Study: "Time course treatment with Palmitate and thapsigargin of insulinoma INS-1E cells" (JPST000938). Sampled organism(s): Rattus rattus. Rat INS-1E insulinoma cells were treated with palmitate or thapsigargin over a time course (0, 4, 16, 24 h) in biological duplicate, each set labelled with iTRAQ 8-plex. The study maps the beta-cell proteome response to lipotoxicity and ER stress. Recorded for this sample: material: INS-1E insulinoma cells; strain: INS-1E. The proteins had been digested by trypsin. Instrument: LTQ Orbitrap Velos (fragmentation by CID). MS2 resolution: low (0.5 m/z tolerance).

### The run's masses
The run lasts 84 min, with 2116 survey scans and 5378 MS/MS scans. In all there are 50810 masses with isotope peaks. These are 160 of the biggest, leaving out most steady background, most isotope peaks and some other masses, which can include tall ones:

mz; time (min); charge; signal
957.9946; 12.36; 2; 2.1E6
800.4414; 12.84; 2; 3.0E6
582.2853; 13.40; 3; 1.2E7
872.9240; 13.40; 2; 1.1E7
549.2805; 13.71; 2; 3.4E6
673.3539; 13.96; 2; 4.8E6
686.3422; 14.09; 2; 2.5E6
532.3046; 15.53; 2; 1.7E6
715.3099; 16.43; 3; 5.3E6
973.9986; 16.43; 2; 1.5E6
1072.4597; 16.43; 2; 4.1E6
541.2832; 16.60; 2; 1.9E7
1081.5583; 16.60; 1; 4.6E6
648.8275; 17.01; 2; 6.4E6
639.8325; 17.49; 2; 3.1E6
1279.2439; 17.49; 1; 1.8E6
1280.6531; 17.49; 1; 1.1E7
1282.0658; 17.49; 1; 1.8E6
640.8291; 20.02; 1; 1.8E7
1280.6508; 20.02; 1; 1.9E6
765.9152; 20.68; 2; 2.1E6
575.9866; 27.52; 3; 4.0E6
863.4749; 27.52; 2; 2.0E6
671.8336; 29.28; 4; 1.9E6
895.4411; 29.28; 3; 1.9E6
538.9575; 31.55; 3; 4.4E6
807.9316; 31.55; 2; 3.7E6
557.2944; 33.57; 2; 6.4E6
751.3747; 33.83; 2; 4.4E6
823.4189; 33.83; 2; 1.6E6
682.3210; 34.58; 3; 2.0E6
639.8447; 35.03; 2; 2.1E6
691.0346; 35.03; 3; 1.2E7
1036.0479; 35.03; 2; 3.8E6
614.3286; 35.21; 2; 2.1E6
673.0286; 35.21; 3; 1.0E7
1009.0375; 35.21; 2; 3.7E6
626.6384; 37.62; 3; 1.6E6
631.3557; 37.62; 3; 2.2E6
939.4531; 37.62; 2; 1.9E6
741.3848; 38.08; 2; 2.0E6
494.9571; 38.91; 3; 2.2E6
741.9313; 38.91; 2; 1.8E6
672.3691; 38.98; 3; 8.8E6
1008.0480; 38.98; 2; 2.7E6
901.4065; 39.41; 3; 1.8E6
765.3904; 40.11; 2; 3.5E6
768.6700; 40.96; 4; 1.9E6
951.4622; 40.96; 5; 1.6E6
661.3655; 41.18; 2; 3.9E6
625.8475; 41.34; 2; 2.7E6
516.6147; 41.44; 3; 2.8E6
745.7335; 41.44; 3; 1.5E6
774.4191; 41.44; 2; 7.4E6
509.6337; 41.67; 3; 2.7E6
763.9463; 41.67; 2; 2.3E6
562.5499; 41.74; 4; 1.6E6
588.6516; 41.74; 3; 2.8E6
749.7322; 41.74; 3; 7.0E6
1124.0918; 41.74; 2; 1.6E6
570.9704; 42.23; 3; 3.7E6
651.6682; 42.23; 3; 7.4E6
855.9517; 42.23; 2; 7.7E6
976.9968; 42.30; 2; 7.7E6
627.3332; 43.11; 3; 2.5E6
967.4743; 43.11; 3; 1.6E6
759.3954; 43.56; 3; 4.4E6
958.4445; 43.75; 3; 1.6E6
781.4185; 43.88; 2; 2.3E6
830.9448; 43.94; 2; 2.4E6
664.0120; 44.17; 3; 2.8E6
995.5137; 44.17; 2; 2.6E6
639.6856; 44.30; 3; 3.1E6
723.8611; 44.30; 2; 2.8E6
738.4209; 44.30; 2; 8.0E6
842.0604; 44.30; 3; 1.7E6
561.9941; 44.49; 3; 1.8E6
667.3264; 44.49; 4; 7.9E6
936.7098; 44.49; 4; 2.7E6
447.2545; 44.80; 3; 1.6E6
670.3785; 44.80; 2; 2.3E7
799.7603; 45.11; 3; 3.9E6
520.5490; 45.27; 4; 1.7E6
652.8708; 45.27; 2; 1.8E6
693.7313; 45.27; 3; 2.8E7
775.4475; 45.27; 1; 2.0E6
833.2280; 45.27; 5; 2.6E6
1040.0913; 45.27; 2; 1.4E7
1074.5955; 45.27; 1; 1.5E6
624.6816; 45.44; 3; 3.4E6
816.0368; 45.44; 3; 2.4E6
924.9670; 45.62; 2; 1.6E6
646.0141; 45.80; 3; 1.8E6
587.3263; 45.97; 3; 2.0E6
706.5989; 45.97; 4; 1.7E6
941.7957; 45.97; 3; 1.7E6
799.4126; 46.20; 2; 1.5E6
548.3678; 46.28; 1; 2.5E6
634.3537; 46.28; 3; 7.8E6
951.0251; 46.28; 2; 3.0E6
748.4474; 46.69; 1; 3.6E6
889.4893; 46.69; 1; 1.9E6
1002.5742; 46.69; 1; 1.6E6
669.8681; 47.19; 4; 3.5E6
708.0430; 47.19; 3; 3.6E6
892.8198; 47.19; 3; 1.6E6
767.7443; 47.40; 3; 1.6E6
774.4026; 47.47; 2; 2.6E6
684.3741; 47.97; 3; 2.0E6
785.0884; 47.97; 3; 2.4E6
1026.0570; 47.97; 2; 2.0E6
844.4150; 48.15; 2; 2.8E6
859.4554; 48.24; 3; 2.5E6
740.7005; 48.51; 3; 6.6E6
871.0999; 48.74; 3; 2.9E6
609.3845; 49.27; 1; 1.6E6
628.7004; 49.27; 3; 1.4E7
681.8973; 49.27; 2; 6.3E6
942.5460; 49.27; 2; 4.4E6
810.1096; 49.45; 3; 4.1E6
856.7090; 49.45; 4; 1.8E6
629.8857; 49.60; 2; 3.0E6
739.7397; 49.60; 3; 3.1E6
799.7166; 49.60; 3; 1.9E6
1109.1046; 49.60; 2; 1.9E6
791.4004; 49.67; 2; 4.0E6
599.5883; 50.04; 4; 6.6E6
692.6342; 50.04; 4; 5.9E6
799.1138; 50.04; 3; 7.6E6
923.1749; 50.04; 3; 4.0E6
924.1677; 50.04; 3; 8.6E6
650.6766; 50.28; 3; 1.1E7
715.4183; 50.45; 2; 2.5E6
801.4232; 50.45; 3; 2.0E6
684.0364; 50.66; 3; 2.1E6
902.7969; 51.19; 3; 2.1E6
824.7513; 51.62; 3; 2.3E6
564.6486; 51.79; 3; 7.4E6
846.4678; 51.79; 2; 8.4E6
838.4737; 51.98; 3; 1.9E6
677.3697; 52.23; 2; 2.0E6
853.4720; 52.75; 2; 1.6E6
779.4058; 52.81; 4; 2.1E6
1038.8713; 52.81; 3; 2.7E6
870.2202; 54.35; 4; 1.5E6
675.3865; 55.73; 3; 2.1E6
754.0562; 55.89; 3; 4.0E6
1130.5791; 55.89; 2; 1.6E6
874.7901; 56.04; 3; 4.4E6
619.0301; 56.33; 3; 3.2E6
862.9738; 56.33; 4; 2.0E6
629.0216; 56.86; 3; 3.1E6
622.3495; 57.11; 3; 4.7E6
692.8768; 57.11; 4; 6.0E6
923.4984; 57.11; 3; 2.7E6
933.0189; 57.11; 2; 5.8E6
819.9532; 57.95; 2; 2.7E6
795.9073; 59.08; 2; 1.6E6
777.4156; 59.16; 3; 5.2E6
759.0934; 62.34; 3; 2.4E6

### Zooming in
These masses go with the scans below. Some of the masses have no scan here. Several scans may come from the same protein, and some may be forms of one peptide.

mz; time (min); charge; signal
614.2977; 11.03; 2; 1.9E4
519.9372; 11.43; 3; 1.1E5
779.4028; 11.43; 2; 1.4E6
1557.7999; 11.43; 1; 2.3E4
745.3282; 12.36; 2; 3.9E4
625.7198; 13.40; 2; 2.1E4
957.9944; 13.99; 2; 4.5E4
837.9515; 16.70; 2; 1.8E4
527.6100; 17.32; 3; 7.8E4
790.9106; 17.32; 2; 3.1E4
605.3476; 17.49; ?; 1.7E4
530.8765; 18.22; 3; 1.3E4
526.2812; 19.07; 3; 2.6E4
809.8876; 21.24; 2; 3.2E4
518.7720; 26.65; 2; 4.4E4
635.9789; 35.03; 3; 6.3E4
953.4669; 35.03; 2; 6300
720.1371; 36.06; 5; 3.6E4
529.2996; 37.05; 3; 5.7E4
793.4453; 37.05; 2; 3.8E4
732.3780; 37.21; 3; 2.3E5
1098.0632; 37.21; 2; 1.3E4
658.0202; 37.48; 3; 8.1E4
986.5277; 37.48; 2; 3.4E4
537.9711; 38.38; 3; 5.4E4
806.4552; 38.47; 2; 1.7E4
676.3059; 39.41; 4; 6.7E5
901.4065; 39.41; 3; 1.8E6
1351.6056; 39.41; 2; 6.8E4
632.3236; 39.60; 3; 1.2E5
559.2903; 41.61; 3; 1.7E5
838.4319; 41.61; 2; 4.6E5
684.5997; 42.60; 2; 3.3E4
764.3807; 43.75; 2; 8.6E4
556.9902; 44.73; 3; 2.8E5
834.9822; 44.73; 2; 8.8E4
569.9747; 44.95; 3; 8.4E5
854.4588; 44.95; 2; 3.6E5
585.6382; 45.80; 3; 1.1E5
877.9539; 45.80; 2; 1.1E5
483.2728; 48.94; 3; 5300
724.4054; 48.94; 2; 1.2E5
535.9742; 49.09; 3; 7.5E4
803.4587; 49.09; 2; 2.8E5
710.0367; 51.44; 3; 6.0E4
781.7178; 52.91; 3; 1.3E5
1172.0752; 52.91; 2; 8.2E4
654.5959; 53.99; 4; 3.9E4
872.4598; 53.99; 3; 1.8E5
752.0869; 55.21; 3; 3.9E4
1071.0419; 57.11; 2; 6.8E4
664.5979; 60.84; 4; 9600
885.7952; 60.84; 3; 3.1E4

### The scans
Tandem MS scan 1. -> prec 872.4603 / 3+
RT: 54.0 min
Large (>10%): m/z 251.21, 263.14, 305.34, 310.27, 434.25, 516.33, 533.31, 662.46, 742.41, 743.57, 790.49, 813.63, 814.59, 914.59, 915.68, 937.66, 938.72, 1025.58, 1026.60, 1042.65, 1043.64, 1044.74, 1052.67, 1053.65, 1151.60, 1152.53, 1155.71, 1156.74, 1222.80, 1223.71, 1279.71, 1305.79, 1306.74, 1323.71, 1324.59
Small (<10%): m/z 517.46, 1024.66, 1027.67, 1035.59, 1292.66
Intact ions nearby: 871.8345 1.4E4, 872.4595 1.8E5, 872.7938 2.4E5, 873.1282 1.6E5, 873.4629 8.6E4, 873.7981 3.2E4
Fragment ions: 1042.65 is y9 | 1052.67 is b6 | 914.59 is y8 | 742.41 is y6 | 1155.71 is y10 | 1025.58 is y9-NH3 | 1053.65 is b6 13C | 813.63 is y7 | 1043.64 is y9 13C | 434.25 is b1 | 1222.80 is b8 | 814.59 is y7 13C | 1156.74 is y10 13C | 743.57 is y6 13C | 1305.79 is b9-H2O | 1151.60 is b7 | 790.49 is b4 | 1026.60 is y9-NH3 13C | 662.46 is b3 | 1324.59 is b9 13C | 1323.71 is b9 | 915.68 is y8 13C | 1223.71 is b8 13C | 533.31 is b2 | 516.33 is y4 | 937.66 is b5 or b14^2+ | 1152.53 is b7 13C | 1024.66 is y9-H2O or a6 | 1035.59 is b6-NH3 | 1292.66 is y11
Possible peptides:
1. [iTRAQ8plex]-EVEQFDVATHLQTAPELLDR - very strong
From: U3 small nucleolar RNA-associated protein 11 (Utp11, A6IS47, Rattus norvegicus)

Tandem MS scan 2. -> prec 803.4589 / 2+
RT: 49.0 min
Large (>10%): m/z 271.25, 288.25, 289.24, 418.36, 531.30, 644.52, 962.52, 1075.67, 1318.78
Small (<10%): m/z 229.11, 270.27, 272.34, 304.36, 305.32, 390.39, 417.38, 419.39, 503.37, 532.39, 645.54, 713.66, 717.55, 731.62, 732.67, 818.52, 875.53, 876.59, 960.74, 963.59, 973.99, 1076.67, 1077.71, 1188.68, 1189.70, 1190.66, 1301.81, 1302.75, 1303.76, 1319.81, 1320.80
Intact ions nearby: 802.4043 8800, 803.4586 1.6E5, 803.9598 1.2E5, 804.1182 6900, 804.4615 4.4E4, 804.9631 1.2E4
Fragment ions: 288.25 is y2 | 531.30 is y5 | 1075.67 is b8 or y11 | 418.36 is b1 | 962.52 is y10 | 644.52 is b3 | 271.25 is y2-NH3 | 1318.78 is b11 | 1188.68 is y12 | 963.59 is y10 13C | 1319.81 is b11 13C | 1301.81 is b11-NH3 | 532.39 is y5 13C | 875.53 is y9 | 419.39 is b1 13C | 1302.75 is b11-NH3 13C | 1189.70 is y12 13C | 645.54 is b3 13C | 390.39 is a1 | 713.66 is b4-H2O | 270.27 is y2-H2O | 876.59 is y9 13C | 731.62 is b4 | 503.37 is a2 | 960.74 is b7
Possible peptides:
1. [iTRAQ8plex]-LLLSGTADGADLR - very strong
From: Ankyrin repeat domain-containing protein 17 (Ankrd17, A0A8I6AAR9, Rattus norvegicus)

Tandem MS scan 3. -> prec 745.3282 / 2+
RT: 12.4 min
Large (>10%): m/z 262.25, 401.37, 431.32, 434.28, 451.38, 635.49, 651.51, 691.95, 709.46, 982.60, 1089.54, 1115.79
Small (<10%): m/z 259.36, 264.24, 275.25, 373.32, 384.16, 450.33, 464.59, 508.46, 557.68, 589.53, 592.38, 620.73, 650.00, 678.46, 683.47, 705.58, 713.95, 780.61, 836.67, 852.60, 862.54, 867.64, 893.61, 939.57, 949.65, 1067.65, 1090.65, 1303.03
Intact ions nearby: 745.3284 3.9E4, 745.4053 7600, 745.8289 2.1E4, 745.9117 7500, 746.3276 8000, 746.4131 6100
Fragment ions: none
Possible peptides: no confident match

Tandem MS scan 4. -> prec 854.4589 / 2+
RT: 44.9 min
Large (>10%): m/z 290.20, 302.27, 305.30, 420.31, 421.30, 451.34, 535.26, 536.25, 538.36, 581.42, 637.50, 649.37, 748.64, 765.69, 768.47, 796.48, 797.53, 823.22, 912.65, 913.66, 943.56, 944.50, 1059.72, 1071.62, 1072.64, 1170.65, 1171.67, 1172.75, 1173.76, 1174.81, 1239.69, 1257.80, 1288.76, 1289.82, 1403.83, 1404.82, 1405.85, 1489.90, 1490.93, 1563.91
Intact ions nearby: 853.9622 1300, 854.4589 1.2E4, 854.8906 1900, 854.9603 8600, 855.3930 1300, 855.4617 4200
Fragment ions: 535.26 is b2 | 420.31 is b1 | 1173.76 is y7 | 1071.62 is b6 | 538.36 is y2 | 796.48 is b4 | 1170.65 is b7 | 1072.64 is b6 13C | 1288.76 is y8 | 637.50 is y3 | 451.34 is y1 | 1171.67 is b7 13C | 1174.81 is y7 13C | 912.65 is y5 | 649.37 is b3 | 943.56 is b5 | 768.47 is a4 | 1289.82 is y8 13C | 536.25 is b2 13C | 1239.69 is b8-H2O | 1257.80 is b8 | 765.69 is y4 | 913.66 is y5 13C | 797.53 is b4 13C | 944.50 is b5 13C | 1059.72 is y6 | 421.30 is b1 13C
Possible peptides:
1. [iTRAQ8plex]-DDNFFQVSK[iTRAQ8plex] - very strong
From: Riboflavin kinase (Rfk, F7FDV5, Rattus norvegicus)

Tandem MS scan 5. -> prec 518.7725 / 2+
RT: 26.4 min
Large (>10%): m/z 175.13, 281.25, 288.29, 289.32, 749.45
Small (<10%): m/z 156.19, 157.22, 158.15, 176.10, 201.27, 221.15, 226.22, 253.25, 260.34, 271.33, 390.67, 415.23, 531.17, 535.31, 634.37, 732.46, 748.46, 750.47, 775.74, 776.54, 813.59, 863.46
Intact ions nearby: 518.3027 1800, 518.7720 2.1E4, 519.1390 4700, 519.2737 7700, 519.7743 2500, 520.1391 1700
Fragment ions: none
Possible peptides: unidentified

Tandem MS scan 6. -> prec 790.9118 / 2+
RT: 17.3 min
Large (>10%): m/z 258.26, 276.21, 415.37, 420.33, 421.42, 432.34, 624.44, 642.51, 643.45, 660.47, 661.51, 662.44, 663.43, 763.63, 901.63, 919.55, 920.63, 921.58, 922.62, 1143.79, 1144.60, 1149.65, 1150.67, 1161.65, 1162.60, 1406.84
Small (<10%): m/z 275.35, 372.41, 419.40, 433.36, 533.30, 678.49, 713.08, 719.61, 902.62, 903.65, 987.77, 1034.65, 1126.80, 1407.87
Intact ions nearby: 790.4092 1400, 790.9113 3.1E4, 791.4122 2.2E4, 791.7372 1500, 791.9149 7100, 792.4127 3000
Fragment ions: 420.33 is b1 | 921.58 is b6 | 1149.65 is b8 | 662.44 is b3 | 1150.67 is b8 13C | 432.34 is y3 | 922.62 is b6 13C | 660.47 is y5 | 642.51 is y5-H2O | 919.55 is y8 | 1161.65 is y10 | 415.37 is y3-NH3 | 1406.84 is b10 | 421.42 is b1 13C | 661.51 is y5 13C | 663.43 is b3 13C | 920.63 is y8 13C | 901.63 is y8-H2O | 719.61 is b4 | 433.36 is y3 13C | 1034.65 is b7 | 1407.87 is b10 13C | 533.30 is b2
Possible peptides:
1. [iTRAQ8plex]-DLEGSDIDTRR - very strong
From: Exportin-2 (Cse1l, A0ABK0L107, Rattus norvegicus)

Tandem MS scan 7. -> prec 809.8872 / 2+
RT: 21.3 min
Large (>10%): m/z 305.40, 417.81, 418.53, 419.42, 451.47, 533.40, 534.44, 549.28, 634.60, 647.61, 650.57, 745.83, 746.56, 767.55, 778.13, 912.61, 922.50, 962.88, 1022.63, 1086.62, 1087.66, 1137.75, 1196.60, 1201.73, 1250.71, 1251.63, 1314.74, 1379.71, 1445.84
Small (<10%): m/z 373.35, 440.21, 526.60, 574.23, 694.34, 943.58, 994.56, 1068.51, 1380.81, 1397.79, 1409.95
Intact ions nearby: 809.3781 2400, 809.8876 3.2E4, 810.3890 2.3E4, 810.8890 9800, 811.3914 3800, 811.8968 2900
Fragment ions: 533.40 is b2 | 1086.62 is y9 | 418.53 is b1 | 1201.73 is y10 | 1087.66 is y9 13C | 549.28 is y4 | 634.60 is b3 | 419.42 is b1 13C | 650.57 is y5 | 534.44 is b2 13C | 1068.51 is y9-H2O
Possible peptides:
1. [iTRAQ8plex]-LDTM[Oxidation]STTC[Carbamidomethyl]VDR - very strong
From: Nuclear cap-binding protein subunit 1 (Ncbp1, Q56A27, Rattus norvegicus)

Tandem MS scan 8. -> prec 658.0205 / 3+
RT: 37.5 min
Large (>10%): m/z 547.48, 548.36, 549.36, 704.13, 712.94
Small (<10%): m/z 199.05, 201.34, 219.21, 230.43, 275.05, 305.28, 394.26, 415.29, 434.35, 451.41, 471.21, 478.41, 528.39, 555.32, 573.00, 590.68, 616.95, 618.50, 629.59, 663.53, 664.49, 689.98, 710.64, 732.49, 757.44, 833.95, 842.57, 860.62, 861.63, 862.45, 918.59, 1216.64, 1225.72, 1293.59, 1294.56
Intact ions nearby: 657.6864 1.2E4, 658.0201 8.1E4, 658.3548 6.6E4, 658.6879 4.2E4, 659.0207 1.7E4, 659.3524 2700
Fragment ions: 548.36 is y2 or b7^2+ | 704.13 is b10-H2O^2+ | 712.94 is b10^2+ | 547.48 is b2 or y7^2+ | 434.35 is b1 | 1293.59 is b9-H2O | 618.50 is b3 | 1294.56 is b9-H2O 13C | 451.41 is y1 | 860.62 is y5-NH3 | 732.49 is b4 | 861.63 is y5-NH3 13C
Possible peptides:
1. [iTRAQ8plex]-ELANM[Oxidation]DTESIPK[iTRAQ8plex] - very strong
From: G-protein coupled receptor-associated sorting protein 1 (Gprasp1, Q920R4, Rattus norvegicus)

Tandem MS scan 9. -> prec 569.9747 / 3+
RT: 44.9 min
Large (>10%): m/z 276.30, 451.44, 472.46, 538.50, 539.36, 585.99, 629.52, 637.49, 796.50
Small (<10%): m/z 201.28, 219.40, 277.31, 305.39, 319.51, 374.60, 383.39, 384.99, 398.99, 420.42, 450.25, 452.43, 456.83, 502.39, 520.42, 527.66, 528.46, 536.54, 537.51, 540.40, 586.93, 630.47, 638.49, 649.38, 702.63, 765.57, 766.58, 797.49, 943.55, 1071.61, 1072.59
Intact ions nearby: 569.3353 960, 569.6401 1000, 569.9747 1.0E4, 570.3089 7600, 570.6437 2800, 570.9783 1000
Same neutral mass as scan 4, at another charge and at about the same time. The peaks in common include scan 4's b3, b4, b5, b6, y1, y2, y3 and y4.
Fragment ions: 538.50 is y2 | 585.99 is b7^2+ | 451.44 is y1 | 637.49 is y3 | 539.36 is y2 13C | 796.50 is b4 | 472.46 is b5^2+ | 629.52 is b8^2+ | 638.49 is y3 13C | 452.43 is y1 13C | 797.49 is b4 13C | 649.38 is b3 | 765.57 is y4 | 1071.61 is b6 | 943.55 is b5 | 398.99 is b4^2+ | 420.42 is b1 | 536.54 is b6^2+ | 1072.59 is b6 13C | 319.51 is y3^2+ | 520.42 is y2-H2O | 766.58 is y4 13C
Possible peptides:
1. [iTRAQ8plex]-DDNFFQVSK[iTRAQ8plex] - very strong
From: Riboflavin kinase (Rfk, F7FDV5, Rattus norvegicus)

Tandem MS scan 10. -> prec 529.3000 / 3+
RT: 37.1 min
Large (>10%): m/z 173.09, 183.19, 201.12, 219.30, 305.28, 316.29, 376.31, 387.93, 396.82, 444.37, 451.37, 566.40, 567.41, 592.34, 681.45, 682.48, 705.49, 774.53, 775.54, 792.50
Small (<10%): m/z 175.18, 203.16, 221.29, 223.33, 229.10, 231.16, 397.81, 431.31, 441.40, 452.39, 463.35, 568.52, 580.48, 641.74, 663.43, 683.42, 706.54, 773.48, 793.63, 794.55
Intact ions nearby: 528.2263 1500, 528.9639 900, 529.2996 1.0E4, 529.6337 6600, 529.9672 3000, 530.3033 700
Fragment ions: 681.45 is y3 | 451.37 is y1 | 566.40 is y2 | 774.53 is b5-H2O | 387.93 is b5-H2O^2+ | 682.48 is y3 13C | 705.49 is b4 | 444.37 is b6-H2O^2+ | 592.34 is b3 | 792.50 is b5 | 775.54 is b5-H2O 13C | 396.82 is b5^2+ | 567.41 is y2 13C | 376.31 is b1 | 452.39 is y1 13C | 706.54 is b4 13C | 663.43 is y3-H2O | 794.55 is y4 | 441.40 is y5^2+ | 793.63 is b5 13C | 463.35 is b2
Possible peptides:
1. [iTRAQ8plex]-ASEISIDDK[iTRAQ8plex] - very strong
From: pre-rRNA 2'-O-ribose RNA methyltransferase FTSJ3 (Ftsj3, Q5RJT2, Rattus norvegicus)

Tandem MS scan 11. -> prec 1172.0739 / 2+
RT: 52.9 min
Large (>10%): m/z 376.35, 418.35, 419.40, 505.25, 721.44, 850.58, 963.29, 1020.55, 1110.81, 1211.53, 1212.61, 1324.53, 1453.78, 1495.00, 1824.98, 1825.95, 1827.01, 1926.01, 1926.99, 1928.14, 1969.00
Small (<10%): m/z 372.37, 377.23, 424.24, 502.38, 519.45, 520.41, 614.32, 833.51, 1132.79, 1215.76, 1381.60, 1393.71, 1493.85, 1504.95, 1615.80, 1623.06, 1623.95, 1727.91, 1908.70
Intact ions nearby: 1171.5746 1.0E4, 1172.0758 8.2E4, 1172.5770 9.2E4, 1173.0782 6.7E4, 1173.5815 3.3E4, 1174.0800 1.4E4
Fragment ions: 418.35 is b1 | 1824.98 is y16 | 1825.95 is y16 13C | 1926.01 is y17 | 721.44 is y7 | 1926.99 is y17 13C | 850.58 is y8 | 419.40 is b1 13C | 1211.53 is y11 | 1212.61 is y11 13C | 376.35 is y4 | 1324.53 is y12 | 1453.78 is y13 | 505.25 is y5 | 963.29 is y9 or y17^2+ | 1110.81 is y10 | 1215.76 is b8-H2O | 1132.79 is b7 | 833.51 is y8-NH3 | 519.45 is b2 | 502.38 is b2-NH3 | 1493.85 is b10 | 1727.91 is y15 | 1623.06 is b11 | 1623.95 is b11 13C
Possible peptides:
1. [iTRAQ8plex]-LTPNC[Carbamidomethyl]EITFIESEEGSGR - very strong
From: Hexokinase-4 (Gck, P17712, Rattus norvegicus)

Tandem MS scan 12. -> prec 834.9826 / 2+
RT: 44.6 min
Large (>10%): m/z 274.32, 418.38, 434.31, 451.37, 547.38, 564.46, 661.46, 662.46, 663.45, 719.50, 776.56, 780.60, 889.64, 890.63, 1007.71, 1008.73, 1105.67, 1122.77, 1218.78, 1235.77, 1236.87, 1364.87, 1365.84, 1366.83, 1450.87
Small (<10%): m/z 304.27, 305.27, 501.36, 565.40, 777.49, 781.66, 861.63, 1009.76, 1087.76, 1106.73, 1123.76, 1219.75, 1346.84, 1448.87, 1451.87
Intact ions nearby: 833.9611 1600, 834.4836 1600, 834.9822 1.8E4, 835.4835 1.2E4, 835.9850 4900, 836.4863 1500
Fragment ions: 662.46 is b3 | 1007.71 is y7 | 434.31 is b1 | 1008.73 is y7 13C | 663.45 is b3 13C | 451.37 is y1 | 889.64 is b6 | 564.46 is y2 | 780.60 is y4 | 776.56 is b5 | 547.38 is b2 | 1218.78 is b9 | 719.50 is b4 | 1105.67 is b8 | 1122.77 is y8 | 1235.77 is y9 | 890.63 is b6 13C | 861.63 is a6 | 781.66 is y4 13C | 1219.75 is b9 13C | 1123.76 is y8 13C | 777.49 is b5 13C | 565.40 is y2 13C | 1106.73 is b8 13C | 1087.76 is b8-H2O
Possible peptides:
1. [iTRAQ8plex]-ELDGGISELK[iTRAQ8plex] - very strong
From: Spectrin repeat containing nuclear envelope protein 1 (Syne1, A0ABK0LEP2, Rattus norvegicus)

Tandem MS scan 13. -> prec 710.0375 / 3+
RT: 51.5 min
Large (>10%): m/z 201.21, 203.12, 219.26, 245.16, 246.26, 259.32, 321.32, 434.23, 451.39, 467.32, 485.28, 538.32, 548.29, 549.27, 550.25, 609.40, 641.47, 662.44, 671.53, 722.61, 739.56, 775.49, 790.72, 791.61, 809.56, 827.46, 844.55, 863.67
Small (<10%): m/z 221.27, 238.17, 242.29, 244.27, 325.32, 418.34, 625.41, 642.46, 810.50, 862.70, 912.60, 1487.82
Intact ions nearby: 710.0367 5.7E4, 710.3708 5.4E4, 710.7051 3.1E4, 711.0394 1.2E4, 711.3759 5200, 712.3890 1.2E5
Fragment ions: 549.27 is b2 | 662.44 is b3 | 434.23 is b1 | 485.28 is y3 | 790.72 is y13^2+ | 844.55 is b5-H2O | 641.47 is y4 | 775.49 is b4 | 550.25 is b2 13C | 467.32 is y3-H2O | 321.32 is y4^2+ | 827.46 is y6 | 642.46 is y4 13C | 1487.82 is b11
Possible peptides:
1. [iTRAQ8plex]-EDLLSPVQDADRFYR - very strong
From: SLIT and NTRK-like family, member 5 (Slitrk5, M0R9U3, Rattus norvegicus)

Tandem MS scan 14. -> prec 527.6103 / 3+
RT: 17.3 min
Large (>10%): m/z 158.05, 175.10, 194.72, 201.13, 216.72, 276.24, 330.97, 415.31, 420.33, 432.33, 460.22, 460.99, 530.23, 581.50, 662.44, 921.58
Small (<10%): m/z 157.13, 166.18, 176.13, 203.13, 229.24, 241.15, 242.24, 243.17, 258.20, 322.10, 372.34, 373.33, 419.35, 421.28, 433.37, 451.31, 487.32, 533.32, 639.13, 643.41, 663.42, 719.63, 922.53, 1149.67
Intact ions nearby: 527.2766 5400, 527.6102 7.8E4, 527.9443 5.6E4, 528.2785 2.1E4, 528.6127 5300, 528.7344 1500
Same neutral mass as scan 6, in a different charge state and at about the same time. Shared peaks include that scan's b1, b2, b3, b4, b6, b8 and y3.
Fragment ions: 175.10 is y1 | 420.33 is b1 | 581.50 is y10^2+ | 330.97 is y5^2+ | 216.72 is y3^2+ | 662.44 is b3 | 432.33 is y3 | 460.22 is y8^2+ | 921.58 is b6 | 415.31 is y3-NH3 | 158.05 is y1-NH3 | 530.23 is y4-NH3 | 533.32 is b2 | 421.28 is b1 13C | 157.13 is y1-H2O | 922.53 is b6 13C | 451.31 is y8-H2O^2+ | 166.18 is y2^2+ | 433.37 is y3 13C | 663.42 is b3 13C | 643.41 is y5-NH3 | 719.63 is b4 | 1149.67 is b8
Possible peptides:
1. [iTRAQ8plex]-DLEGSDIDTRR - very strong
From: Exportin-2 (Cse1l, A0ABK0L107, Rattus norvegicus)

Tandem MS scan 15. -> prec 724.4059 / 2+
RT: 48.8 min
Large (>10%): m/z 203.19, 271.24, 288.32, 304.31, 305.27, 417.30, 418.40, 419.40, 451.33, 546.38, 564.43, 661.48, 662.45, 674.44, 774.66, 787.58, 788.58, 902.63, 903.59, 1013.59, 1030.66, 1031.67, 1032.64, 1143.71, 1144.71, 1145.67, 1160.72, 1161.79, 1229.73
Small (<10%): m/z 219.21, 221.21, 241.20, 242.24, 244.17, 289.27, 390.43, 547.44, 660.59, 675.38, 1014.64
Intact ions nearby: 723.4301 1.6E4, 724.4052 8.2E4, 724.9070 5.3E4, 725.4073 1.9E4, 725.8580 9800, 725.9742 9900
Fragment ions: 661.48 is b3 | 787.58 is y6 | 288.32 is y2 | 1143.71 is b7-NH3 | 418.40 is b1 | 1030.66 is y8 | 1144.71 is b7-NH3 13C | 902.63 is y7 or b5 | 546.38 is y4 | 662.45 is b3 13C | 788.58 is y6 13C | 1160.72 is b7 | 417.30 is y3 | 1013.59 is y8-NH3 or b6-H2O | 1161.79 is b7 13C | 419.40 is b1 13C | 674.44 is y5 | 271.24 is y2-NH3 | 774.66 is b4 | 390.43 is a1 | 547.44 is y4 13C | 675.38 is y5 13C
Possible peptides:
1. [iTRAQ8plex]-LQDIQEEIR - very strong
From: Spectrin repeat containing nuclear envelope protein 1 (Syne1, A0ABK0LEP2, Rattus norvegicus)

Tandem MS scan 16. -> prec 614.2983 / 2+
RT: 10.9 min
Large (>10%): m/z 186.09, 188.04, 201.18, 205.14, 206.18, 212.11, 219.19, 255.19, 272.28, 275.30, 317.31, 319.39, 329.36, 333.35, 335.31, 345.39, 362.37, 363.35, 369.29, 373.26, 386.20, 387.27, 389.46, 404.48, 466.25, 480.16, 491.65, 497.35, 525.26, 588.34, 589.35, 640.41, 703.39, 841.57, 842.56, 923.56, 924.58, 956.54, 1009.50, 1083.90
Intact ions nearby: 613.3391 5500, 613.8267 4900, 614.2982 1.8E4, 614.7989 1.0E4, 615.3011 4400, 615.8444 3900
Fragment ions: 386.20 is y3 | 588.34 is y5 | 842.56 is b5 | 640.41 is b3 | 369.29 is y3-NH3 | 589.35 is y5 13C | 255.19 is y2-NH3 | 387.27 is y3 13C | 525.26 is b2 | 272.28 is y2 | 362.37 is b1 | 703.39 is y6 | 497.35 is a2 | 956.54 is b6
Possible peptides:
1. [iTRAQ8plex]-GYDSDNPR - very strong
From: Methylmalonyl-CoA mutase, mitochondrial (Mmut, D3ZKG1, Rattus norvegicus)

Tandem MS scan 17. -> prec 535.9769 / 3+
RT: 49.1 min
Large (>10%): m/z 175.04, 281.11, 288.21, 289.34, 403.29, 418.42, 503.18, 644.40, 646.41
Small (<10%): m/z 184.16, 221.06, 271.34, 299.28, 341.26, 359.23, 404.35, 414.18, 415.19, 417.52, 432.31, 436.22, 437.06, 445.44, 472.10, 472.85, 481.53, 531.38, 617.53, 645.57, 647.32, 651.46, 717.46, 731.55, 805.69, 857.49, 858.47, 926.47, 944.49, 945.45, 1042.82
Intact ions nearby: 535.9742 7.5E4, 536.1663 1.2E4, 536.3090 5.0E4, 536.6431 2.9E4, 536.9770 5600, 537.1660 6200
Same neutral mass as scan 2, at another charge and at about the same time. Recurring here: that scan's b1, b3, b4 and y2.
Fragment ions: 288.21 is y2 | 646.41 is y6 | 418.42 is b1 | 175.04 is y1 | 644.40 is b3 | 403.29 is y3 | 472.10 is b7-H2O^2+ | 717.46 is y7 | 647.32 is y6 13C | 731.55 is b4 | 857.49 is y9-H2O | 645.57 is b3 13C | 944.49 is y10-H2O | 359.23 is y7^2+ | 404.35 is y3 13C | 445.44 is b6^2+
Possible peptides:
1. [iTRAQ8plex]-LLLSGTADGADLR - very strong
From: Ankyrin repeat domain-containing protein 17 (Ankrd17, A0A8I6AAR9, Rattus norvegicus)

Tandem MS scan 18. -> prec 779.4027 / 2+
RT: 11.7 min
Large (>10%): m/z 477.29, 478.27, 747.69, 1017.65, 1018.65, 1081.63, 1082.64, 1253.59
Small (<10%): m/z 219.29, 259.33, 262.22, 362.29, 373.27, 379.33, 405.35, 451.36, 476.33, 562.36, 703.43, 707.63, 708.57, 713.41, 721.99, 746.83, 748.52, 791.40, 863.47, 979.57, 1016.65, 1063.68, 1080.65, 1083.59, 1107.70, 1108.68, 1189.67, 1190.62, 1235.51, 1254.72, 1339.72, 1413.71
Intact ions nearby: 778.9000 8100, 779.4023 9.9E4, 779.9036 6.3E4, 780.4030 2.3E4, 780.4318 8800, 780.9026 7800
Fragment ions: 477.29 is b2 | 1081.63 is y6 | 1082.64 is y6 13C | 478.27 is b2 13C | 362.29 is b1 | 451.36 is y1 | 562.36 is y2-NH3 | 703.43 is b4 | 1107.70 is b7 | 979.57 is b6 | 1063.68 is y6-H2O | 1108.68 is b7 13C
Possible peptides:
1. [iTRAQ8plex]-GDPEM[Oxidation]EQK[iTRAQ8plex] - very strong
From: Phosphoribosylformylglycinamidine synthase (Pfas, D4AB17, Rattus norvegicus)

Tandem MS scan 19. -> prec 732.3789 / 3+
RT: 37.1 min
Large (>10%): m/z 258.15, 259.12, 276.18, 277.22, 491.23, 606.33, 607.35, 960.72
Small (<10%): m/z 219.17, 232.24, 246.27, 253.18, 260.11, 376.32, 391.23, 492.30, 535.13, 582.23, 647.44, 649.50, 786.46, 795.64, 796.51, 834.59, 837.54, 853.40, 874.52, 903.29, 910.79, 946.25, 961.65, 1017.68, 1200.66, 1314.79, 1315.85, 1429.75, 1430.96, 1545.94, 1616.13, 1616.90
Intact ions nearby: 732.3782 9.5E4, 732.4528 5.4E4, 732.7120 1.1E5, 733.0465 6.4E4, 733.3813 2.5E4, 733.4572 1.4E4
Fragment ions: 276.18 is y2 | 960.72 is b15^2+ | 606.33 is b3 | 259.12 is y2-NH3 | 491.23 is b2 | 258.15 is y2-H2O | 376.32 is b1 | 391.23 is y3 | 874.52 is b6-H2O | 903.29 is b14^2+
Possible peptides:
1. [iTRAQ8plex]-ADDNATIRVTNLSEDTR - strong
From: Eukaryotic translation initiation factor 3 subunit G (Eif3g, Q5RK09, Rattus norvegicus)

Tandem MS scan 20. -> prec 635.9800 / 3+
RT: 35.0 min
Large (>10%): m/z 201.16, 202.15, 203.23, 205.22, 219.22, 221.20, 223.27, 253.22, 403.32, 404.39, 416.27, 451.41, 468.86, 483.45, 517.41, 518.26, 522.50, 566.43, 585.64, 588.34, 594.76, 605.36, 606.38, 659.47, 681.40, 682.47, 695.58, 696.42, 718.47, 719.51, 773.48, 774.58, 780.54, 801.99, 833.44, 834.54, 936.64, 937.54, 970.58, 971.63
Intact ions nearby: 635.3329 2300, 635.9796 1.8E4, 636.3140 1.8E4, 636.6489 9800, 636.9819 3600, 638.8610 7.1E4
Fragment ions: 718.47 is y6 | 605.36 is y5 | 517.41 is b2 | 403.32 is y3 | 833.44 is y7 | 773.48 is b5 | 936.64 is b6 | 970.58 is y8 | 695.58 is y12^2+ | 834.54 is y7 13C | 594.76 is b8^2+ | 606.38 is y5 13C | 719.51 is y6 13C | 588.34 is b3 or y5-NH3 | 659.47 is b4 | 801.99 is b12^2+ | 971.63 is y8 13C | 468.86 is b6^2+ | 937.54 is b6 13C | 404.39 is y3 13C | 774.58 is b5 13C
Possible peptides:
1. [iTRAQ8plex]-PDAANYHDISDVER - very strong
From: inorganic diphosphatase (Ppa1, Q499R7, Rattus norvegicus)

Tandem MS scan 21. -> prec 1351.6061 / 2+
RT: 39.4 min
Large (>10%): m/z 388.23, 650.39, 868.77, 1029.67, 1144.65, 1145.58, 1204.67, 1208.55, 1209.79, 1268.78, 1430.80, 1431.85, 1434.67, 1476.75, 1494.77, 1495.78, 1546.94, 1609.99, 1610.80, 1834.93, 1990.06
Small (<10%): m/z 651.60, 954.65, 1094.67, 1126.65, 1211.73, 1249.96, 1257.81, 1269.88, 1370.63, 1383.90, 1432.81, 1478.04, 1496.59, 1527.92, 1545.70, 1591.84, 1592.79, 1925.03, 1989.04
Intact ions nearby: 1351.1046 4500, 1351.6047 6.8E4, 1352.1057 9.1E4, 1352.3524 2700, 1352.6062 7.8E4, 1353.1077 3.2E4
Fragment ions: 1208.55 is b7 | 1494.77 is y14 | 1268.78 is y12 | 1609.99 is y15 | 868.77 is y8 | 1434.67 is b9 | 1476.75 is y14-H2O | 1834.93 is b13 | 1610.80 is y15 13C | 1211.73 is y11 | 1592.79 is y15-NH3 | 1591.84 is y15-H2O | 1269.88 is y12 13C
Possible peptides:
1. [iTRAQ8plex]-M[Oxidation]FDYTDDPEGPVM[Oxidation]PGSHSVER - strong
From: Nuclear cap-binding protein subunit 1 (Ncbp1, Q56A27, Rattus norvegicus)

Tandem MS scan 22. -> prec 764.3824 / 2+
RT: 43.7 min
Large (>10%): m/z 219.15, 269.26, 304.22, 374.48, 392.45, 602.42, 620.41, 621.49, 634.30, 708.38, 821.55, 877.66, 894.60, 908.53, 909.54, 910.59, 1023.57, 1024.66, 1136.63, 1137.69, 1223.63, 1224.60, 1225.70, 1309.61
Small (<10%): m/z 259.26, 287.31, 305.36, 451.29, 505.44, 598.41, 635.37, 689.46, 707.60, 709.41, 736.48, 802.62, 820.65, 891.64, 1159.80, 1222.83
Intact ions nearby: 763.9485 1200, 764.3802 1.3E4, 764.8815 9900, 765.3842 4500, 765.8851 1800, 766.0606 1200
Fragment ions: 620.41 is b3 | 908.53 is y7 | 909.54 is y7 13C | 304.22 is y2 | 634.30 is y4-NH3 | 708.38 is y5 | 621.49 is b3 13C | 1023.57 is y8 | 392.45 is b1 | 1136.63 is y9 | 821.55 is y6 | 602.42 is b3-H2O | 1137.69 is y9 13C | 877.66 is b6 | 1024.66 is y8 13C | 505.44 is b2 | 689.46 is b4-H2O | 802.62 is b5-H2O | 287.31 is y2-NH3 | 707.60 is b4 | 635.37 is y4-NH3 13C | 820.65 is b5 | 709.41 is y5 13C
Possible peptides:
1. [iTRAQ8plex]-SLDSLGW[Dioxidation]EER - strong
From: 4'-phosphopantetheine phosphatase (Pank4, Q923S8, Rattus norvegicus)

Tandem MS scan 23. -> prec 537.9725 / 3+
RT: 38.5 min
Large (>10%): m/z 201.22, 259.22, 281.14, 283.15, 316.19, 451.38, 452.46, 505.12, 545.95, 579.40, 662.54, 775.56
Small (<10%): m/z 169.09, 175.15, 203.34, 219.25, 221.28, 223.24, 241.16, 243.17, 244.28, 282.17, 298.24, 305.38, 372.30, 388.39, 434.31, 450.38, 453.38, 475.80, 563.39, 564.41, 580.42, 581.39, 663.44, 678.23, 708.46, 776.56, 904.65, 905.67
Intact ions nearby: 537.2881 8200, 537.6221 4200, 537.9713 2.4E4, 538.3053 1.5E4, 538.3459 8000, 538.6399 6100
Fragment ions: 451.38 is y1 | 579.40 is y3 | 662.54 is b3 | 775.56 is b4 | 545.95 is b7^2+ | 452.46 is y1 13C | 904.65 is b5 | 434.31 is b1 | 388.39 is b4^2+ | 776.56 is b4 13C | 580.42 is y3 13C | 563.39 is b2 | 663.44 is b3 13C | 708.46 is y4 | 475.80 is y6^2+ | 905.67 is b5 13C | 564.41 is b2 13C
Possible peptides:
1. [iTRAQ8plex]-EEVLEEGAK[iTRAQ8plex] - very strong
From: Microtubule-associated protein 1A (Map1a, P34926, Rattus norvegicus)

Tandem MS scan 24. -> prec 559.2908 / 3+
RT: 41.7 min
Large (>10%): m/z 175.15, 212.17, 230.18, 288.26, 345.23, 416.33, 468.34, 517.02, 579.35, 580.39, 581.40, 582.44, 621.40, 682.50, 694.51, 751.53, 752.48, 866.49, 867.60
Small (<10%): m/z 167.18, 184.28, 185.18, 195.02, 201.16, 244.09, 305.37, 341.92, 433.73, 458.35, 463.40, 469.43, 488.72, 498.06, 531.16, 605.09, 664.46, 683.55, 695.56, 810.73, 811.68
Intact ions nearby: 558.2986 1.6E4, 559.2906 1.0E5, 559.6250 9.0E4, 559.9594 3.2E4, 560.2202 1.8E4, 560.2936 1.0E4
Fragment ions: 581.40 is b2 | 468.34 is b1 | 866.49 is y7 | 175.15 is y1 | 288.26 is y2 | 579.35 is y4 | 416.33 is y3 | 751.53 is y6 or b10^2+ | 682.50 is b3 | 582.44 is b2 13C | 867.60 is y7 13C | 694.51 is y5 | 341.92 is b3^2+ | 695.56 is y5 13C | 683.55 is b3 13C | 498.06 is y8^2+ | 664.46 is b3-H2O | 469.43 is b1 13C | 605.09 is y10^2+ | 463.40 is b5^2+ | 433.73 is y7^2+
Possible peptides:
1. [iTRAQ8plex]-YITQN[Deamidated]GDYQLR - moderate
From: AP-1 complex subunit mu-1 (Ap1m1, Q32Q06, Rattus norvegicus), if the peptide is right

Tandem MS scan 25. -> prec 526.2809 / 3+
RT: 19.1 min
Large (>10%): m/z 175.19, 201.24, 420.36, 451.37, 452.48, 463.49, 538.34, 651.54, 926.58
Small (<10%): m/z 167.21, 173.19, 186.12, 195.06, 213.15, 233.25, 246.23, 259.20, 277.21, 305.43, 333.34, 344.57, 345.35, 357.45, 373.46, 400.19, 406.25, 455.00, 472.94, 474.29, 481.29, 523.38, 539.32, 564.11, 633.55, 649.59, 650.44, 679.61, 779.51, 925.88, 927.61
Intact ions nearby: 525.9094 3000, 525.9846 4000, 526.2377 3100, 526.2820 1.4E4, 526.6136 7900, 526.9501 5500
Fragment ions: 538.34 is y2 | 451.37 is y1 | 651.54 is y3 | 926.58 is b5 | 420.36 is b1 | 452.48 is y1 13C | 633.55 is y3-H2O | 779.51 is b4 | 650.44 is b3 | 539.32 is y2 13C | 564.11 is b7^2+
Possible peptides:
1. [iTRAQ8plex]-DTEEM[Oxidation]LSK[iTRAQ8plex] - very strong
From: Charged multivesicular body protein 4B (Chmp4b, A0A8I5ZP83, Rattus norvegicus)

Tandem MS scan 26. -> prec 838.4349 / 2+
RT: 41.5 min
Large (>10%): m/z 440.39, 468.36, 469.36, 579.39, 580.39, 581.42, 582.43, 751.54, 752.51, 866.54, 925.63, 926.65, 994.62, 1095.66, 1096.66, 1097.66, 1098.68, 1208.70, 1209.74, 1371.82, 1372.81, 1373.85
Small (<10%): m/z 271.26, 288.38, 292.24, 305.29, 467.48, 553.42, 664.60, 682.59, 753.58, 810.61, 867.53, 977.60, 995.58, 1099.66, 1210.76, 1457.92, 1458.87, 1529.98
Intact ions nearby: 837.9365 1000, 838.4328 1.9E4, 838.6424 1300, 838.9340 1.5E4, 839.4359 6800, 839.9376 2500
Fragment ions: 579.39 is y4 | 751.54 is y6 | 468.36 is b1 | 925.63 is b5 | 1095.66 is y9 | 1208.70 is y10 | 1097.66 is b7 | 752.51 is y6 13C | 580.39 is y4 13C | 1209.74 is y10 13C | 926.65 is b5 13C | 1096.66 is y9 13C | 440.39 is a1 | 1098.68 is b7 13C | 866.54 is y7 | 469.36 is b1 13C | 994.62 is y8 | 553.42 is a2 | 288.38 is y2 | 977.60 is y8-NH3 | 810.61 is b4 | 664.60 is b3-H2O | 867.53 is y7 13C | 995.58 is y8 13C | 682.59 is b3 | 271.26 is y2-NH3
Possible peptides:
1. [iTRAQ8plex]-YITQN[Deamidated]GDYQLR - very strong
From: AP-1 complex subunit mu-1 (Ap1m1, Q32Q06, Rattus norvegicus)

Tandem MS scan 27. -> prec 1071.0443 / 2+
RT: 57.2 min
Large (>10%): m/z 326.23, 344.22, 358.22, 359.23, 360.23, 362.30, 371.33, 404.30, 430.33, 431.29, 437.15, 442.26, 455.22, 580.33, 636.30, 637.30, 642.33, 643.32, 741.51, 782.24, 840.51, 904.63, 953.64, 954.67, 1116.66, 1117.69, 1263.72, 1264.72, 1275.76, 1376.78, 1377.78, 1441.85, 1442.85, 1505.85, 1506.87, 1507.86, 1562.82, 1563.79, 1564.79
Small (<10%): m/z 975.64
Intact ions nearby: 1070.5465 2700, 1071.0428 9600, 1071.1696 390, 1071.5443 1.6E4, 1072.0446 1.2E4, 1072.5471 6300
Fragment ions: 1505.85 is b10 | 1506.87 is b10 13C | 636.30 is y5 | 953.64 is b6 | 840.51 is b5 | 1376.78 is b9 | 637.30 is y5 13C | 1377.78 is b9 13C | 954.67 is b6 13C | 1116.66 is b7 | 741.51 is b4 | 1263.72 is b8 | 1117.69 is b7 13C | 1264.72 is b8 13C | 442.26 is b1
Possible peptides:
1. [iTRAQ8plex]-HGLEVIYM[Oxidation]IEPIDEY - very strong
From: Heat shock protein HSP 90-alpha (Hsp90aa1, P82995, Rattus norvegicus)

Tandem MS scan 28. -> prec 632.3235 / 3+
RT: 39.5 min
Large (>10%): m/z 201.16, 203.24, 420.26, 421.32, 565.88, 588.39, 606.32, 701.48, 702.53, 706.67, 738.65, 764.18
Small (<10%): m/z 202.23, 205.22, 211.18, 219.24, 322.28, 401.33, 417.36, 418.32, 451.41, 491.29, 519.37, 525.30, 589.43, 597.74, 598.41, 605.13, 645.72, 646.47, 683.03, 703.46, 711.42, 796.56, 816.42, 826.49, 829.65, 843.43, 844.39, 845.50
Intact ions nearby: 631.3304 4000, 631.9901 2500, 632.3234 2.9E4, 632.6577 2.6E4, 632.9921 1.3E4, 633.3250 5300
Fragment ions: 420.26 is b1 | 701.48 is y6 | 606.32 is b3 | 702.53 is y6 13C | 421.32 is b1 13C | 588.39 is y5 | 738.65 is y13^2+ | 796.56 is b12^2+ | 844.39 is b5-NH3 | 816.42 is y7 | 597.74 is b8^2+ | 491.29 is b2 | 683.03 is b10^2+ | 418.32 is y3 | 843.43 is b5-H2O
Possible peptides:
1. [iTRAQ8plex]-DADRVM[Oxidation]ADLGLNER - very strong
From: Spectrin repeat containing nuclear envelope protein 1 (Syne1, A0ABK0LEP2, Rattus norvegicus)

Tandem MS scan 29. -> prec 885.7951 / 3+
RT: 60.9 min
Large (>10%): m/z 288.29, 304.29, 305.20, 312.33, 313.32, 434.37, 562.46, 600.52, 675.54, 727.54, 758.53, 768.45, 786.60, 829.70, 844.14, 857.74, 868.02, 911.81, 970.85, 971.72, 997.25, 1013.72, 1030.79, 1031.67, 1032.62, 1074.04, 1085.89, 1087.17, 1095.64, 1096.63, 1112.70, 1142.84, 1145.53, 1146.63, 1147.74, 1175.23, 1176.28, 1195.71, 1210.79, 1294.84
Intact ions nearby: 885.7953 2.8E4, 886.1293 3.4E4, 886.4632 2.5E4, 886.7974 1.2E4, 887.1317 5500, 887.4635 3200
Fragment ions: 434.37 is b1 | 1210.79 is b8 | 970.85 is y9 | 857.74 is y8 | 562.46 is b2 | 786.60 is y7 | 675.54 is b3 | 600.52 is y5 | 829.70 is y15-H2O^2+ | 1095.64 is b7 | 1085.89 is y10 | 971.72 is y9 13C | 288.29 is y2
Possible peptides:
1. [iTRAQ8plex]-EQLM[Oxidation]ASDDFGRDLASVQALLR - very strong
From: Spectrin alpha chain, non-erythrocytic 1 (Sptan1, P16086, Rattus norvegicus)

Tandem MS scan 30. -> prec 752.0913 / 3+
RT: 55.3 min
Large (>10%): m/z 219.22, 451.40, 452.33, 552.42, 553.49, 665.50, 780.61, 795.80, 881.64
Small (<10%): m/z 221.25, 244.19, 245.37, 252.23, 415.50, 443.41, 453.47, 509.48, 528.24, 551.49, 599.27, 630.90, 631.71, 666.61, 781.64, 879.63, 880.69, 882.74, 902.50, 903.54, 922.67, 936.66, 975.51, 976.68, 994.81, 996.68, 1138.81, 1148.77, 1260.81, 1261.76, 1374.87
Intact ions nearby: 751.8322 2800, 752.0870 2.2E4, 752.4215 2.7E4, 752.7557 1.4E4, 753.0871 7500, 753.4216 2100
Fragment ions: 552.42 is y2 | 451.40 is y1 | 881.64 is y5 | 780.61 is y4 | 665.50 is y3 | 553.49 is y2 13C | 795.80 is b13^2+ | 879.63 is b6 | 994.81 is y6 | 936.66 is b7 | 882.74 is y5 13C | 880.69 is b6 13C | 1260.81 is b10 | 666.61 is y3 13C | 630.90 is b10^2+ | 781.64 is y4 13C | 1261.76 is b10 13C | 509.48 is b2
Possible peptides:
1. [iTRAQ8plex]-FGPDGTGPNILTDITK[iTRAQ8plex] - very strong
From: Elongation factor 2 (Eef2, P05197, Rattus norvegicus)

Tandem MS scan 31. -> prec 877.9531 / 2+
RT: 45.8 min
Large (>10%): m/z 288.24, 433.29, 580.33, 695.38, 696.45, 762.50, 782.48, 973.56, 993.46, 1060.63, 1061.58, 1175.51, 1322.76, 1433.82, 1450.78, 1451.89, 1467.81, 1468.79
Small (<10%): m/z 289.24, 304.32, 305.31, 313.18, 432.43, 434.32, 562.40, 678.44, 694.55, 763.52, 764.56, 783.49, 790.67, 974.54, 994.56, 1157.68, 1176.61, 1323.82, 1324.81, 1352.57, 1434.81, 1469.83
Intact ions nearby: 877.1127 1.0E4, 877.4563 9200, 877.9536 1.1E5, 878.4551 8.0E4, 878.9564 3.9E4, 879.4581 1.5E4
Fragment ions: 288.24 is y2 | 1060.63 is y9 | 695.38 is b3 | 1061.58 is y9 13C | 1467.81 is b10 | 433.29 is b1 | 1450.78 is b10-NH3 | 762.50 is y6 | 1322.76 is y11 | 1468.79 is b10 13C | 973.56 is y8 | 696.45 is b3 13C | 993.46 is b6 | 782.48 is b4 | 1451.89 is b10-NH3 13C | 580.33 is b2 | 1175.51 is y10 | 763.52 is y6 13C | 1323.82 is y11 13C | 994.56 is b6 13C | 434.32 is b1 13C | 678.44 is b3-NH3 | 1352.57 is b9 | 1176.61 is y10 13C | 783.49 is b4 13C | 562.40 is b2-H2O | 1157.68 is y10-H2O | 974.54 is y8 13C
Possible peptides:
1. [iTRAQ8plex]-QFDSPNPYVDIR - very strong
From: Laccase domain containing 1 (Lacc1, A0ABK0LVZ9, Rattus norvegicus)

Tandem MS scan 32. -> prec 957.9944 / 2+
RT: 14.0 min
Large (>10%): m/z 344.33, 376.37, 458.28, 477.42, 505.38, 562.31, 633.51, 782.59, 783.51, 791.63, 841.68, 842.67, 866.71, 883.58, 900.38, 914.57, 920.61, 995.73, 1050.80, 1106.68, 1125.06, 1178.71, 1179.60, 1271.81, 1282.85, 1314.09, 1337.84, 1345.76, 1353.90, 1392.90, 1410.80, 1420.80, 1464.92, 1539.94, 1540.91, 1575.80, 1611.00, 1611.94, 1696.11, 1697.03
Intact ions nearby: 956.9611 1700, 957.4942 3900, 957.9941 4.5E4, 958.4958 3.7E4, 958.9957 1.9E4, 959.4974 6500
Fragment ions: 1282.85 is y9 | 376.37 is b1 | 1178.71 is b9 | 1539.94 is y12 | 1410.80 is y11 | 866.71 is y5 | 1464.92 is b12 | 505.38 is b2 | 920.61 is b7 | 791.63 is b6 | 1540.91 is y12 13C | 995.73 is y6 | 1106.68 is y7-H2O | 1353.90 is y10 | 477.42 is a2 | 633.51 is b4
Possible peptides:
1. [iTRAQ8plex]-AEGAGTEEEGTQK[iTRAQ8plex] - very strong
From: Brain acid soluble protein 1 (Basp1, Q05175, Rattus norvegicus)

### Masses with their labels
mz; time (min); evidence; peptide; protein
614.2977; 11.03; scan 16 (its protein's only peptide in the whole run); [iTRAQ8plex]-GYDSDNPR; Mmut (rests on one peptide)
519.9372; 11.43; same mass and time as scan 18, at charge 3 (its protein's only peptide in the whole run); [iTRAQ8plex]-GDPEM[Oxidation]EQK[iTRAQ8plex]; Pfas (rests on one peptide)
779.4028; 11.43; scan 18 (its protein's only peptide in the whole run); [iTRAQ8plex]-GDPEM[Oxidation]EQK[iTRAQ8plex]; Pfas (rests on one peptide)
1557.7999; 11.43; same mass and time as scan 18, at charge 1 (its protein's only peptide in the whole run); [iTRAQ8plex]-GDPEM[Oxidation]EQK[iTRAQ8plex]; Pfas (rests on one peptide)
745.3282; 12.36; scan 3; unknown; -
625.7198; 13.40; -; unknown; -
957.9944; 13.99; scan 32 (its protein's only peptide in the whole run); [iTRAQ8plex]-AEGAGTEEEGTQK[iTRAQ8plex]; Basp1 (rests on one peptide)
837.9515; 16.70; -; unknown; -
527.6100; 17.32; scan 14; [iTRAQ8plex]-DLEGSDIDTRR; Cse1l
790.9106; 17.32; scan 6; [iTRAQ8plex]-DLEGSDIDTRR; Cse1l
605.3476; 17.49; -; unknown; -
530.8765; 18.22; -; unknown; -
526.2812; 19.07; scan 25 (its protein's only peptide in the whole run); [iTRAQ8plex]-DTEEM[Oxidation]LSK[iTRAQ8plex]; Chmp4b (rests on one peptide)
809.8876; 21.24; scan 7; [iTRAQ8plex]-LDTM[Oxidation]STTC[Carbamidomethyl]VDR; Ncbp1
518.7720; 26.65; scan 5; unknown; -
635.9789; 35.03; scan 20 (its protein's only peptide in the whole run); [iTRAQ8plex]-PDAANYHDISDVER; Ppa1 (rests on one peptide)
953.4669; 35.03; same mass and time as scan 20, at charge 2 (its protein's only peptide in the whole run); [iTRAQ8plex]-PDAANYHDISDVER; Ppa1 (rests on one peptide)
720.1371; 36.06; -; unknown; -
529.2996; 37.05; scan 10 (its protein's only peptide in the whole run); [iTRAQ8plex]-ASEISIDDK[iTRAQ8plex]; Ftsj3 (rests on one peptide)
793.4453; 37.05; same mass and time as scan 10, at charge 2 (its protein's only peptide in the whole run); [iTRAQ8plex]-ASEISIDDK[iTRAQ8plex]; Ftsj3 (rests on one peptide)
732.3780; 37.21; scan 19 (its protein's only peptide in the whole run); [iTRAQ8plex]-ADDNATIRVTNLSEDTR; Eif3g (rests on one peptide)
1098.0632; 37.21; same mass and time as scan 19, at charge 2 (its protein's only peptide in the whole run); [iTRAQ8plex]-ADDNATIRVTNLSEDTR; Eif3g (rests on one peptide)
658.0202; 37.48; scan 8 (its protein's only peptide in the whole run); [iTRAQ8plex]-ELANM[Oxidation]DTESIPK[iTRAQ8plex]; Gprasp1 (rests on one peptide)
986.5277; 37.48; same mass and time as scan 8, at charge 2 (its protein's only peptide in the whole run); [iTRAQ8plex]-ELANM[Oxidation]DTESIPK[iTRAQ8plex]; Gprasp1 (rests on one peptide)
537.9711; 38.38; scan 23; [iTRAQ8plex]-EEVLEEGAK[iTRAQ8plex]; Map1a
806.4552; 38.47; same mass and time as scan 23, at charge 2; [iTRAQ8plex]-EEVLEEGAK[iTRAQ8plex]; Map1a
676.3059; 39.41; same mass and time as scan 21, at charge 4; [iTRAQ8plex]-M[Oxidation]FDYTDDPEGPVM[Oxidation]PGSHSVER; Ncbp1
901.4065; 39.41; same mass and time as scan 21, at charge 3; [iTRAQ8plex]-M[Oxidation]FDYTDDPEGPVM[Oxidation]PGSHSVER; Ncbp1
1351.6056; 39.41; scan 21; [iTRAQ8plex]-M[Oxidation]FDYTDDPEGPVM[Oxidation]PGSHSVER; Ncbp1
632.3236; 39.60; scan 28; [iTRAQ8plex]-DADRVM[Oxidation]ADLGLNER; Syne1
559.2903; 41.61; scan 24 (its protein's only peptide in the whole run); [iTRAQ8plex]-YITQN[Deamidated]GDYQLR (uncertain); Ap1m1, if the peptide is right (rests on one peptide)
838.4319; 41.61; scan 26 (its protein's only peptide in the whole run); [iTRAQ8plex]-YITQN[Deamidated]GDYQLR; Ap1m1 (rests on one peptide)
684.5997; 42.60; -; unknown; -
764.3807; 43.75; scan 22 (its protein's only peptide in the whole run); [iTRAQ8plex]-SLDSLGW[Dioxidation]EER; Pank4 (rests on one peptide)
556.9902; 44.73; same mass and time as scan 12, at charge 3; [iTRAQ8plex]-ELDGGISELK[iTRAQ8plex]; Syne1
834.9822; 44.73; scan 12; [iTRAQ8plex]-ELDGGISELK[iTRAQ8plex]; Syne1
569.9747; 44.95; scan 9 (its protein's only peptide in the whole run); [iTRAQ8plex]-DDNFFQVSK[iTRAQ8plex]; Rfk (rests on one peptide)
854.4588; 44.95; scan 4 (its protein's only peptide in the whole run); [iTRAQ8plex]-DDNFFQVSK[iTRAQ8plex]; Rfk (rests on one peptide)
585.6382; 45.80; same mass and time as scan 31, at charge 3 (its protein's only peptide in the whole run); [iTRAQ8plex]-QFDSPNPYVDIR; Lacc1 (rests on one peptide)
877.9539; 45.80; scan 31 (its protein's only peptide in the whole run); [iTRAQ8plex]-QFDSPNPYVDIR; Lacc1 (rests on one peptide)
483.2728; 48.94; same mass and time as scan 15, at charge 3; [iTRAQ8plex]-LQDIQEEIR; Syne1
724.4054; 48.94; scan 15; [iTRAQ8plex]-LQDIQEEIR; Syne1
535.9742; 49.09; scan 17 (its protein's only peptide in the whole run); [iTRAQ8plex]-LLLSGTADGADLR; Ankrd17 (rests on one peptide)
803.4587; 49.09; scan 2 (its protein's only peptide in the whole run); [iTRAQ8plex]-LLLSGTADGADLR; Ankrd17 (rests on one peptide)
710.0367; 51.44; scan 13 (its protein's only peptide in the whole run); [iTRAQ8plex]-EDLLSPVQDADRFYR; Slitrk5 (rests on one peptide)
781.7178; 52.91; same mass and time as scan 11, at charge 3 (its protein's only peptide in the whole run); [iTRAQ8plex]-LTPNC[Carbamidomethyl]EITFIESEEGSGR; Gck (rests on one peptide)
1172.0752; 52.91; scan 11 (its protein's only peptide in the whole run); [iTRAQ8plex]-LTPNC[Carbamidomethyl]EITFIESEEGSGR; Gck (rests on one peptide)
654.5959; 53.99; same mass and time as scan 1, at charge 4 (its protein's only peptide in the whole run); [iTRAQ8plex]-EVEQFDVATHLQTAPELLDR; Utp11 (rests on one peptide)
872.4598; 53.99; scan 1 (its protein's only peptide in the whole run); [iTRAQ8plex]-EVEQFDVATHLQTAPELLDR; Utp11 (rests on one peptide)
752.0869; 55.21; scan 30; [iTRAQ8plex]-FGPDGTGPNILTDITK[iTRAQ8plex]; Eef2
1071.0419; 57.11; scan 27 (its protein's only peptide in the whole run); [iTRAQ8plex]-HGLEVIYM[Oxidation]IEPIDEY; Hsp90aa1 (rests on one peptide)
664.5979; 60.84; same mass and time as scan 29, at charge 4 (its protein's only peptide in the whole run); [iTRAQ8plex]-EQLM[Oxidation]ASDDFGRDLASVQALLR; Sptan1 (rests on one peptide)
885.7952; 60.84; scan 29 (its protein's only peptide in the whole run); [iTRAQ8plex]-EQLM[Oxidation]ASDDFGRDLASVQALLR; Sptan1 (rests on one peptide)

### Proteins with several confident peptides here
- Scans 7 and 21: 2 peptides of Nuclear cap-binding protein subunit 1 (Ncbp1, Q56A27, Rattus norvegicus). These scans cover residues 291-311 and 402-412 of its 790 residues.
- Scans 12, 15 and 28: 3 peptides of Spectrin repeat containing nuclear envelope protein 1 (Syne1, A0ABK0LEP2, Rattus norvegicus). These scans cover residues 4395-4408, 4905-4913 and 6538-6547 of its 8820 residues.